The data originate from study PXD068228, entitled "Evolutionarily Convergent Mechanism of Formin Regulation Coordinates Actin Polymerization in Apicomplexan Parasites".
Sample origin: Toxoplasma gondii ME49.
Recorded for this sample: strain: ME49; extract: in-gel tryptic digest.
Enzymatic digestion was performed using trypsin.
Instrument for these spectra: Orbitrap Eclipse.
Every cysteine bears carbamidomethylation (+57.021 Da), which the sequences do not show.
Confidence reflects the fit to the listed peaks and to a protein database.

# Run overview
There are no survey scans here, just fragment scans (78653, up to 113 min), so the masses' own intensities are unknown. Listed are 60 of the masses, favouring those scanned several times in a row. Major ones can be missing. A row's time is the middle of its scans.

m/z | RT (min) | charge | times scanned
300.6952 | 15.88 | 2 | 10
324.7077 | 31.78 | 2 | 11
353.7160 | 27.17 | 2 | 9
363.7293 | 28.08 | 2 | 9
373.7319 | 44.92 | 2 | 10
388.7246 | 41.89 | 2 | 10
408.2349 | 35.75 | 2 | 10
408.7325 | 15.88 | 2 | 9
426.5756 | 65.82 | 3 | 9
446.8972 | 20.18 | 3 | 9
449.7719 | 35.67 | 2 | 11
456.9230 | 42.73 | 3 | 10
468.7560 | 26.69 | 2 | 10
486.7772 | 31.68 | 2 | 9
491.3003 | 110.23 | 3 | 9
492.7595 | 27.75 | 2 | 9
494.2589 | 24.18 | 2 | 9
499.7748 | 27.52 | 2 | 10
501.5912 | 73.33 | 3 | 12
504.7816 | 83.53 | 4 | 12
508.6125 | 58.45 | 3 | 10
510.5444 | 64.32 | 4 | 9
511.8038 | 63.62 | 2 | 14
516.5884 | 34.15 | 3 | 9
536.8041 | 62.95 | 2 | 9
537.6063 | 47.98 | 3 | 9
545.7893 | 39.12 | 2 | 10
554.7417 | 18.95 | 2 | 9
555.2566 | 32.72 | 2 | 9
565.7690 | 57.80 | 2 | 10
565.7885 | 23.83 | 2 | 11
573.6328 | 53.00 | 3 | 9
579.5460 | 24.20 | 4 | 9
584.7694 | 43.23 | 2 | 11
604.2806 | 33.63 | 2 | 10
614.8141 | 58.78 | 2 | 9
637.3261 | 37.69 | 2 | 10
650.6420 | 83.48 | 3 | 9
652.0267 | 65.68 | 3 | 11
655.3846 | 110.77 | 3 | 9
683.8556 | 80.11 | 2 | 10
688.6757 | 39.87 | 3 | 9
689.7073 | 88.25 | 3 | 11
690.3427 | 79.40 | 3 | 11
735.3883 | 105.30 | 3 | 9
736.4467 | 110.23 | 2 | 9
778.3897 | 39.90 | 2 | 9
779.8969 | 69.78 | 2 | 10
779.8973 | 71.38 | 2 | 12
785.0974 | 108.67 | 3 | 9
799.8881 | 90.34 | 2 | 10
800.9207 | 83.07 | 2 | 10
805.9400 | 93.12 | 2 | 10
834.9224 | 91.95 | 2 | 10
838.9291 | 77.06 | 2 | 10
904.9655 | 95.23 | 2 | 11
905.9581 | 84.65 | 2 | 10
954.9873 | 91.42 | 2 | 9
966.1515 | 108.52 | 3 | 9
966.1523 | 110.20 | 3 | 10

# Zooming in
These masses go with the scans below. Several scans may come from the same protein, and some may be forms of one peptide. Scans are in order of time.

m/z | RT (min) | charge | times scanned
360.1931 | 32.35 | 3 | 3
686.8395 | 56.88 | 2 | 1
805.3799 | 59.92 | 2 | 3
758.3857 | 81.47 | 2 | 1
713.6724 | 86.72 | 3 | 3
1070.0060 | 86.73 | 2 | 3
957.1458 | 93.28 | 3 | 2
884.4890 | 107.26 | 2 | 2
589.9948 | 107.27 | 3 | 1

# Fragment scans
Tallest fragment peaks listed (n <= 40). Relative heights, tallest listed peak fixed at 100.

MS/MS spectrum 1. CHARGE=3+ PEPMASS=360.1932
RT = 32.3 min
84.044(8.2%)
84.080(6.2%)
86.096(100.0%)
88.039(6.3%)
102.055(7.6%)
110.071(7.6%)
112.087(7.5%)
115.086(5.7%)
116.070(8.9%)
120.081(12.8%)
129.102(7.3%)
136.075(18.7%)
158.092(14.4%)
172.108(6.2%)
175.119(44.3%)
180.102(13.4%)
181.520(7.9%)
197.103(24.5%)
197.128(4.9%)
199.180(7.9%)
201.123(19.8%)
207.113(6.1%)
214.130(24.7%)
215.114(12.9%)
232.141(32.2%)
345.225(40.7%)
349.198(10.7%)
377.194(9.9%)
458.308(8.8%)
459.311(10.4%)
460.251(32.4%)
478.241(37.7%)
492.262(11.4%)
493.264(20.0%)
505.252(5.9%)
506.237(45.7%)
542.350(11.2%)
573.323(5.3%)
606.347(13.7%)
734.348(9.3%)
Assignments: y1 = 175.119 | y2 = 232.141 | y3 = 345.225 | y4 = 460.251 | b2 = 214.130 | b3 = 377.194 | b4 = 506.237 | b6 = 734.348 | y1-NH3 = 158.092 | y2-NH3 = 215.114 | b2-NH3 = 197.103 | a3 = 349.198 | a4 = 478.241 | imm. E-H2O = 84.044 | imm. L/I = 86.096 | imm. D = 88.039 | imm. E = 102.055 | imm. R-NH3 = 112.087 | imm. Y = 136.075
Assignment: GRYEIDIGR
Confidence: 99%
Other possibilities: none in contention
Protein: FACT complex subunit SSRP1 (SSRP1, A0A125YVQ6)

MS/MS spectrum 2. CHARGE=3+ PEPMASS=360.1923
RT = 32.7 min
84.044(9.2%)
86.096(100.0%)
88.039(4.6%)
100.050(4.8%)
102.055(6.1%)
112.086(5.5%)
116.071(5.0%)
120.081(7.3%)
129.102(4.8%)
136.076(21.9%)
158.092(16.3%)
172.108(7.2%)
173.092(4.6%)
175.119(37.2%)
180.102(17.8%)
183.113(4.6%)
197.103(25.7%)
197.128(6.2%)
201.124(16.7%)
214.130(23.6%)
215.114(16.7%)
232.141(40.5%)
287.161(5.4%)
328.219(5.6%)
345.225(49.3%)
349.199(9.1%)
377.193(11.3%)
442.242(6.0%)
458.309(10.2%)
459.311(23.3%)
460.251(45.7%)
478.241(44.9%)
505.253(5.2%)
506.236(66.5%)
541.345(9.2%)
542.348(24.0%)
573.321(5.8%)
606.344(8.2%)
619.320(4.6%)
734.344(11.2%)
The same precursor as scan 1 and at about the same time. Shared peaks include scan 1's b2, b3, b4, b6, y1, y2, y3 and y4.
Assignments: y1 = 175.119 | y2 = 232.141 | y3 = 345.225 | y4 = 460.251 | b2 = 214.130 | b3 = 377.193 | b4 = 506.236 | b5 = 619.320 | b6 = 734.344 | y1-NH3 = 158.092 | y2-NH3 = 215.114 | y4-H2O = 442.242 | b2-NH3 = 197.103 | a3 = 349.199 | a4 = 478.241 | imm. E-H2O = 84.044 | imm. L/I = 86.096 | imm. D = 88.039 | imm. E = 102.055 | imm. R-NH3 = 112.086 | imm. Y = 136.076
Assignment: GRYEIDIGR
Confidence: 99%
Other possibilities: none in contention
Protein: FACT complex subunit SSRP1 (SSRP1, A0A125YVQ6)

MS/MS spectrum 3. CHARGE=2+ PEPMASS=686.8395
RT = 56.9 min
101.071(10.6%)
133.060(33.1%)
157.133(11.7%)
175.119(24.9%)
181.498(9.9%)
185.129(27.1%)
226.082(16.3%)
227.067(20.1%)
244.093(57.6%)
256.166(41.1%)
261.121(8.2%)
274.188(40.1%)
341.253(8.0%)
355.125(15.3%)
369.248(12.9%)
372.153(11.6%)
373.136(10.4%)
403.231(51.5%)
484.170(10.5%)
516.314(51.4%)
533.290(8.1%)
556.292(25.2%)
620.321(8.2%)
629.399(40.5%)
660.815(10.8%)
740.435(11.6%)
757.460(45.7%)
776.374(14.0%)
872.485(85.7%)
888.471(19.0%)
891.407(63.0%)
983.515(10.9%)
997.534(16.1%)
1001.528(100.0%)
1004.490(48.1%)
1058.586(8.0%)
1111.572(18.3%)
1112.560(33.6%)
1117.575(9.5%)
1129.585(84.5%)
Assignments: y1 = 175.119 | y2 = 274.188 | y3 = 403.231 | y4 = 516.314 | y5 = 629.399 | y6 = 757.460 | y7 = 872.485 | y8 = 1001.528 | y9 = 1129.585 | b2 = 244.093 | b3 = 372.153 | y6-NH3 = 740.435 | y8-H2O = 983.515 | y9-H2O = 1111.572 | y9-NH3 = 1112.560 | y9-H2O 2+ = 556.292 | y10-H2O 2+ = 620.321 | b2-H2O = 226.082 | b2-NH3 = 227.067 | b3-NH3 = 355.125 | b4-NH3 = 484.170 | internal QED = 373.136 | imm. Q = 101.071
Assignment: DQQEDQLLEVR
Confidence: 99%
Other possibilities: none in contention
Protein: FACT complex subunit SSRP1 (SSRP1, A0A125YVQ6)

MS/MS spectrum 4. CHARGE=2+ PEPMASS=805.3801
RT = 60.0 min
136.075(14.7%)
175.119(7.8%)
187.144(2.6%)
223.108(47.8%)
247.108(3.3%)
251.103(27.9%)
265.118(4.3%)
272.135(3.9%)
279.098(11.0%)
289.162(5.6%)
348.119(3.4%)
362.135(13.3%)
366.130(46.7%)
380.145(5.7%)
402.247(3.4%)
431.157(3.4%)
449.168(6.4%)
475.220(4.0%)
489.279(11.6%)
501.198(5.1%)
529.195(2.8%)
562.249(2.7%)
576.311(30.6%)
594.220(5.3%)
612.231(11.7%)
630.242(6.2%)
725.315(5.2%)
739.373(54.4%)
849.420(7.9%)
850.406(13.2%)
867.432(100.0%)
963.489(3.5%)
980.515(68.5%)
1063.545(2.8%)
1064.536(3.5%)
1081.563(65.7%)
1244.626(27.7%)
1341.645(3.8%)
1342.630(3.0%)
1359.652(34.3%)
Assignments: y1 = 175.119 | y2 = 289.162 | y3 = 402.247 | y4 = 489.279 | y5 = 576.311 | y6 = 739.373 | y7 = 867.432 | y8 = 980.515 | y9 = 1081.563 | y10 = 1244.626 | y11 = 1359.652 | b2 = 251.103 | b3 = 366.130 | b4 = 529.195 | b5 = 630.242 | y2-NH3 = 272.135 | y7-H2O = 849.420 | y7-NH3 = 850.406 | y8-NH3 = 963.489 | y9-H2O = 1063.545 | y9-NH3 = 1064.536 | y11-H2O = 1341.645 | y11-NH3 = 1342.630 | b3-H2O = 348.119 | b5-H2O = 612.231 | b6-H2O = 725.315 | a2 = 223.108 | a4 = 501.198 | internal YT-H2O = 247.108 | internal YT = 265.118 | internal YD = 279.098 | internal DYT-H2O = 362.135 | internal DYT = 380.145 | imm. Y = 136.075
Assignment: SYDYTIQYSSINR
Confidence: 99%
Other possibilities: none in contention
Protein: FACT complex subunit SSRP1 (SSRP1, A0A125YVQ6)

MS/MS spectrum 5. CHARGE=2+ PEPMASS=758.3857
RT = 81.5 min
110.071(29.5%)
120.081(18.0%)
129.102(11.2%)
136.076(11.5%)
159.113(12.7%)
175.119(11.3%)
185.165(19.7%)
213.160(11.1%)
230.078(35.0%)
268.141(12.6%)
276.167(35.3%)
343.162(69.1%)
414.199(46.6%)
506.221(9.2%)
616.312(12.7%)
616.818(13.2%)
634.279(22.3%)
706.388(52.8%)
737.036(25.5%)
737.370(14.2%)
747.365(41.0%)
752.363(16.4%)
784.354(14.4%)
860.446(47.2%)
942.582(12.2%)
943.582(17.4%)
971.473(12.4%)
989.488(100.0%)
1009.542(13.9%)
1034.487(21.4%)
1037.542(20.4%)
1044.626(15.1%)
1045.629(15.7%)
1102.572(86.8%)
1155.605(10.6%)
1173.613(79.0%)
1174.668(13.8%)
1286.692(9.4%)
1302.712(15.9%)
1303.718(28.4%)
Assignments: y1 = 175.119 | y2 = 276.167 | y4 = 506.221 | y5 = 634.279 | y6 = 747.365 | y7 = 860.446 | y8 = 989.488 | y9 = 1102.572 | y10 = 1173.613 | y11 = 1286.692 | b2 = 230.078 | b3 = 343.162 | b4 = 414.199 | y8-H2O = 971.473 | y10-H2O = 1155.605
Assignment: NDLAIELIQDDTR
Confidence: 99%
Other possibilities: none in contention
Protein: FACT complex subunit SSRP1 (SSRP1, A0A125YVQ6)

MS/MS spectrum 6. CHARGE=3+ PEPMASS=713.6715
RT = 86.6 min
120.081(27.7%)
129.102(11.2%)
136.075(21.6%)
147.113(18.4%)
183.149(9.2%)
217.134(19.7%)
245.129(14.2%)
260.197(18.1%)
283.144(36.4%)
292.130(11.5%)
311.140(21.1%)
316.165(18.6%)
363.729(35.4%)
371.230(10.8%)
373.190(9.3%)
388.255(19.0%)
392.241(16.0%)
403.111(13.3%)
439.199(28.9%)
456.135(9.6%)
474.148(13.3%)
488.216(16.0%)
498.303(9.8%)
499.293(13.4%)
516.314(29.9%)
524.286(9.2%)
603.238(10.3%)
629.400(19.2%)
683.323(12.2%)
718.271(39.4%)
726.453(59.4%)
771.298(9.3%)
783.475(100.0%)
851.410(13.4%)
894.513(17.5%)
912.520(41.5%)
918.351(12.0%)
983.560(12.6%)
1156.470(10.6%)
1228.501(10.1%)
Assignments: y1 = 147.113 | y2 = 260.197 | y3 = 388.255 | y4 = 516.314 | y5 = 629.400 | y6 = 726.453 | y6 2+ = 363.729 | y7 = 783.475 | y7 2+ = 392.241 | y8 = 912.520 | y9 = 983.560 | b2 = 311.140 | b3 = 439.199 | b5 = 683.323 | b10 = 1156.470 | y1-H2O = 129.102 | y3-NH3 = 371.230 | y4-H2O = 498.303 | y4-NH3 = 499.293 | y8-H2O = 894.513 | a2 = 283.144 | internal PF-CO = 217.134 | internal PF = 245.129 | internal YQ = 292.130 | internal PFA = 316.165 | internal QPF = 373.190 | internal GDDD = 403.111 | internal PFAGD = 488.216 | imm. F = 120.081 | imm. Y = 136.075
Assignment: FYQPFAGDDDAEGPLQQLK
Confidence: 99%
Other possibilities: none in contention
Protein: FACT complex subunit SSRP1 (SSRP1, A0A125YVQ6)

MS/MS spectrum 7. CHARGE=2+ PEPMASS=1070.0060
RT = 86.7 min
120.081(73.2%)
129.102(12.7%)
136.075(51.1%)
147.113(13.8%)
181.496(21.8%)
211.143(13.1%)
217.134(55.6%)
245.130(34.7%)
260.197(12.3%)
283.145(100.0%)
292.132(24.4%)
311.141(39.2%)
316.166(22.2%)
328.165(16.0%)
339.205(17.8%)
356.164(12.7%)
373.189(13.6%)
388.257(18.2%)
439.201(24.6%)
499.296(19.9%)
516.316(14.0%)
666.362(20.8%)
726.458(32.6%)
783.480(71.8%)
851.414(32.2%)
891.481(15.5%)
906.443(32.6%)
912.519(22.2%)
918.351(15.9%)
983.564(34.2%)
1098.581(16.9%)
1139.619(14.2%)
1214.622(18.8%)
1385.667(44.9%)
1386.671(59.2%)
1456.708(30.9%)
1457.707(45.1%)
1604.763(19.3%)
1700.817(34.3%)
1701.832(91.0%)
The same neutral mass as scan 6, at another charge and at about the same time. Recurring here: scan 6's y1, y2, y3, y4, y6, y7, y8 and y9.
Assignments: y1 = 147.113 | y2 = 260.197 | y3 = 388.257 | y4 = 516.316 | y6 = 726.458 | y7 = 783.480 | y8 = 912.519 | y9 = 983.564 | y10 = 1098.581 | y13 = 1385.667 | y14 = 1456.708 | y16 = 1700.817 | b2 = 311.141 | b3 = 439.201 | y1-H2O = 129.102 | y4-NH3 = 499.296 | y17-NH3 2+ = 906.443 | a2 = 283.145 | internal PL = 211.143 | internal PF-CO = 217.134 | internal PF = 245.130 | internal YQ = 292.132 | internal PFA = 316.166 | internal PLQ = 339.205 | internal QPF = 373.189 | imm. F = 120.081 | imm. Y = 136.075 | y13 M+1 = 1386.671 | y14 M+1 = 1457.707
Assignment: FYQPFAGDDDAEGPLQQLK
Confidence: 99%
Other possibilities: none in contention
Protein: FACT complex subunit SSRP1 (SSRP1, A0A125YVQ6)

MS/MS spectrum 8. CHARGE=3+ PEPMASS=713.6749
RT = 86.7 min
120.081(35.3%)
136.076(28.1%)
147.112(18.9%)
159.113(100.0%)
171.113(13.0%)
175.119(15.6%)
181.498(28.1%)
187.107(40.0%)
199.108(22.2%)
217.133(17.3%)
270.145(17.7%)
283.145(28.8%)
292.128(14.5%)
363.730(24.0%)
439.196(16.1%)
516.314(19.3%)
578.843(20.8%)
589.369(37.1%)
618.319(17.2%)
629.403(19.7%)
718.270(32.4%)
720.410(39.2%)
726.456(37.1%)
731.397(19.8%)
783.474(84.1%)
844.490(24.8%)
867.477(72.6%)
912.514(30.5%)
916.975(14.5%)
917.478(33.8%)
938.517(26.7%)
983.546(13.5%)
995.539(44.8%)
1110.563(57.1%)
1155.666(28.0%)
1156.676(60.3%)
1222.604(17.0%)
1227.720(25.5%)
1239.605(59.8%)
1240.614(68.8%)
Same neutral mass as scan 7, in a different charge state and at about the same time. Recurring here: that scan's b3, y1, y4, y6, y7, y8 and y9.
Assignments: y1 = 147.112 | y4 = 516.314 | y5 = 629.403 | y6 = 726.456 | y6 2+ = 363.730 | y7 = 783.474 | y8 = 912.514 | y9 = 983.546 | b3 = 439.196 | a2 = 283.145 | imm. F = 120.081 | imm. Y = 136.076
Assignment: FYQPFAGDDDAEGPLQQLK
Confidence: 90%
Other possibilities: none in contention
Protein: FACT complex subunit SSRP1 (SSRP1, A0A125YVQ6)

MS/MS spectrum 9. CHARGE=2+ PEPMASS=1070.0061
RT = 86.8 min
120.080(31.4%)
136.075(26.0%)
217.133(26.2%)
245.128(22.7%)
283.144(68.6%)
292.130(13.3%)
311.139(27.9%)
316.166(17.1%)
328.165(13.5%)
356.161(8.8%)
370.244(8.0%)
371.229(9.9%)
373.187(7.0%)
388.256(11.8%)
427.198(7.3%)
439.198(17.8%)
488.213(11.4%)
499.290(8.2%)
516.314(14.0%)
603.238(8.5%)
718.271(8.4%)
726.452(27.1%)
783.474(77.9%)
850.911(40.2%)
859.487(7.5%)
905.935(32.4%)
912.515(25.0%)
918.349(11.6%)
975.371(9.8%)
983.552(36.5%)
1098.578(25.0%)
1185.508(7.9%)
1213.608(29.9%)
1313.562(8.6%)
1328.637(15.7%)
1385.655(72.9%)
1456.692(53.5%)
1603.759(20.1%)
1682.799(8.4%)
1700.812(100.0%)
Same precursor as scan 7 and at about the same time. Recurring here: that scan's y6, y7, y8, y9, y10, y13, y14 and y16.
Assignments: y3 = 388.256 | y4 = 516.314 | y6 = 726.452 | y7 = 783.474 | y8 = 912.515 | y9 = 983.552 | y10 = 1098.578 | y11 = 1213.608 | y12 = 1328.637 | y13 = 1385.655 | y14 = 1456.692 | y15 = 1603.759 | y16 = 1700.812 | y16 2+ = 850.911 | b2 = 311.139 | b3 = 439.198 | y3-H2O = 370.244 | y3-NH3 = 371.229 | y4-NH3 = 499.290 | y16-H2O = 1682.799 | y17-H2O 2+ = 905.935 | a2 = 283.144 | internal PF-CO = 217.133 | internal PF = 245.128 | internal YQ = 292.130 | internal PFA = 316.166 | internal QPF = 373.187 | internal PFAGD = 488.213 | internal PFAGDD = 603.238 | imm. F = 120.080 | imm. Y = 136.075
Assignment: FYQPFAGDDDAEGPLQQLK
Confidence: 99%
Other possibilities: none in contention
Protein: FACT complex subunit SSRP1 (SSRP1, A0A125YVQ6)

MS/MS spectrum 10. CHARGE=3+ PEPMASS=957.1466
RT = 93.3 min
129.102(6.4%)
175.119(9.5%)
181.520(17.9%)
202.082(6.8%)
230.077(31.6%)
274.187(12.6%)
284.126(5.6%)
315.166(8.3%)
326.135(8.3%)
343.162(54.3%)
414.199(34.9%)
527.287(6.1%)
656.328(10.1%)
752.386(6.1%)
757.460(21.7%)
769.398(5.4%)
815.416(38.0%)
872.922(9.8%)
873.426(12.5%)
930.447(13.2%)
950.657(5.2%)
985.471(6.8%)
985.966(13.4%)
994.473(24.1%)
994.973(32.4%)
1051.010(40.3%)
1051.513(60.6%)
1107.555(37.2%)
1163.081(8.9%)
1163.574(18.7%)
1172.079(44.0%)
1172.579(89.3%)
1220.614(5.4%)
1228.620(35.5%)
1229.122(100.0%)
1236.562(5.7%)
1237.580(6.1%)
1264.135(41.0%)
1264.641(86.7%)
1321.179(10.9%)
Against scan 5, this peptide measures about 1353.66 Da heavier. Shared peaks include scan 5's b2, b3, b4 and y1.
Assignments: y1 = 175.119 | y2 = 274.187 | y6 = 757.460 | y13 2+ = 815.416 | y14 2+ = 872.922 | y15 2+ = 930.447 | y16 2+ = 994.473 | y17 2+ = 1051.010 | y18 2+ = 1107.555 | y19 2+ = 1172.079 | y20 2+ = 1228.620 | y21 2+ = 1264.135 | b2 = 230.077 | b3 = 343.162 | b4 = 414.199 | b5 = 527.287 | b6 = 656.328 | y16-H2O 2+ = 985.471 | y16-NH3 2+ = 985.966 | y19-H2O 2+ = 1163.081 | y19-NH3 2+ = 1163.574 | b3-NH3 = 326.135 | b7-NH3 = 752.386 | a2 = 202.082 | a3 = 315.166 | y14 2+ M+1 = 873.426 | y16 2+ M+1 = 994.973 | y17 2+ M+1 = 1051.513 | y19 2+ M+1 = 1172.579 | y20 2+ M+1 = 1229.122 | y21 2+ M+1 = 1264.641
Assignment: NDLAIELIQDDTRDQQEDQLLEVR
Confidence: 99%
Other possibilities: none in contention
Protein: FACT complex subunit SSRP1 (SSRP1, A0A125YVQ6)

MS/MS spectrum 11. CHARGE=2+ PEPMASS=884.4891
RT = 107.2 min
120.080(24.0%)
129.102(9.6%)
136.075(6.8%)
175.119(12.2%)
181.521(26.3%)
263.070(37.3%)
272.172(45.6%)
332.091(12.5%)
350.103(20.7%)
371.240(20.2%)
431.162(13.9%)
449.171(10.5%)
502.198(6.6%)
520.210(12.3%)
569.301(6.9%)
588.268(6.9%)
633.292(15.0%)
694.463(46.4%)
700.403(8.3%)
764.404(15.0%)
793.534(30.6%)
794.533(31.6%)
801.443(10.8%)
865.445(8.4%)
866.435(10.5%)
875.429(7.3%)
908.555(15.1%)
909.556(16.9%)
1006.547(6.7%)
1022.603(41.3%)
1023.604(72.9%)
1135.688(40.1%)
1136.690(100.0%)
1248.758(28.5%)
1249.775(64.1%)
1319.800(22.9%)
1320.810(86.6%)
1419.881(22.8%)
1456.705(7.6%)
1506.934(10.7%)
Assignments: y1 = 175.119 | y2 = 272.172 | y3 = 371.240 | y6 = 694.463 | y7 = 793.534 | y8 = 908.555 | y9 = 1022.603 | y10 = 1135.688 | y11 = 1248.758 | y12 = 1319.800 | b2 = 263.070 | b3 = 350.103 | b4 = 449.171 | b5 = 520.210 | b6 = 633.292 | b3-H2O = 332.091 | b4-H2O = 431.162 | b5-H2O = 502.198 | y8 M+1 = 909.556
Assignment: M[Oxidation]DSVALLNDVPLLVPR
Confidence: 99%
Other possibilities: none in contention
Protein: FACT complex subunit SSRP1 (SSRP1, A0A125YVQ6)

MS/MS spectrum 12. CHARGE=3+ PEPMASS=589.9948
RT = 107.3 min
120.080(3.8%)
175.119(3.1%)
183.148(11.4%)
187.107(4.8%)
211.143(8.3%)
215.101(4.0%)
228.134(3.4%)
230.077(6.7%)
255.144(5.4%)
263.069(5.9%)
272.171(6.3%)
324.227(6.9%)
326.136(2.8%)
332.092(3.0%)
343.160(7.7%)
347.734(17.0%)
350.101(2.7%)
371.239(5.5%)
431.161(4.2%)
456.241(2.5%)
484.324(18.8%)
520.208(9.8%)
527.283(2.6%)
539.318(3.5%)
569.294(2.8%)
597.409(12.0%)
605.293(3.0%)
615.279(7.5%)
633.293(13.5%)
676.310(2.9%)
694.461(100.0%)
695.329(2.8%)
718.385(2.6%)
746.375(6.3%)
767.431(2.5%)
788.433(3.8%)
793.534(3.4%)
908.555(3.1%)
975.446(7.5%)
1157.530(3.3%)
Same neutral mass as scan 11, in a different charge state and at about the same time. Recurring here: scan 11's b5, b6, y1, y2, y3, y6, y7 and y8.
Assignments: y1 = 175.119 | y2 = 272.171 | y3 = 371.239 | y4 = 484.324 | y5 = 597.409 | y6 = 694.461 | y6 2+ = 347.734 | y7 = 793.534 | y8 = 908.555 | b2 = 263.069 | b3 = 350.101 | b5 = 520.208 | b6 = 633.293 | b7 = 746.375 | b9 = 975.446 | y2-NH3 = 255.144 | b3-H2O = 332.092 | b4-H2O = 431.161 | b6-CH4SO = 569.294 | b6-H2O = 615.279 | a6 = 605.293 | internal PL-CO = 183.148 | internal SV = 187.107 | internal PL = 211.143 | internal DV = 215.101 | internal LN = 228.134 | internal ND = 230.077 | internal PLL = 324.227 | internal LND = 343.160 | internal LLND = 456.241
Assignment: M[Oxidation]DSVALLNDVPLLVPR
Confidence: 99%
Other possibilities: none in contention
Protein: FACT complex subunit SSRP1 (SSRP1, A0A125YVQ6)

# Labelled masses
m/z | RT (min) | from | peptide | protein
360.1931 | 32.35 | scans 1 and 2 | GRYEIDIGR | SSRP1
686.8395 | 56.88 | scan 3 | DQQEDQLLEVR | SSRP1
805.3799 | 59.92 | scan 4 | SYDYTIQYSSINR | SSRP1
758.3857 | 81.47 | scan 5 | NDLAIELIQDDTR | SSRP1
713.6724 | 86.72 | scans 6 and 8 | FYQPFAGDDDAEGPLQQLK | SSRP1
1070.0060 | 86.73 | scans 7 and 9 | FYQPFAGDDDAEGPLQQLK | SSRP1
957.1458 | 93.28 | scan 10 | NDLAIELIQDDTRDQQEDQLLEVR | SSRP1
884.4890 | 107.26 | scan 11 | M[Oxidation]DSVALLNDVPLLVPR | SSRP1
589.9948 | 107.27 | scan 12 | M[Oxidation]DSVALLNDVPLLVPR | SSRP1

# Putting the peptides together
- Scans 1, 2, 3, 4, 5, 6, 7, 8, 9, 10, 11 and 12: 7 peptides of FACT complex subunit SSRP1 (SSRP1, A0A125YVQ6). These scans cover residues 169-211, 225-249 and 258-270 of its 539 residues.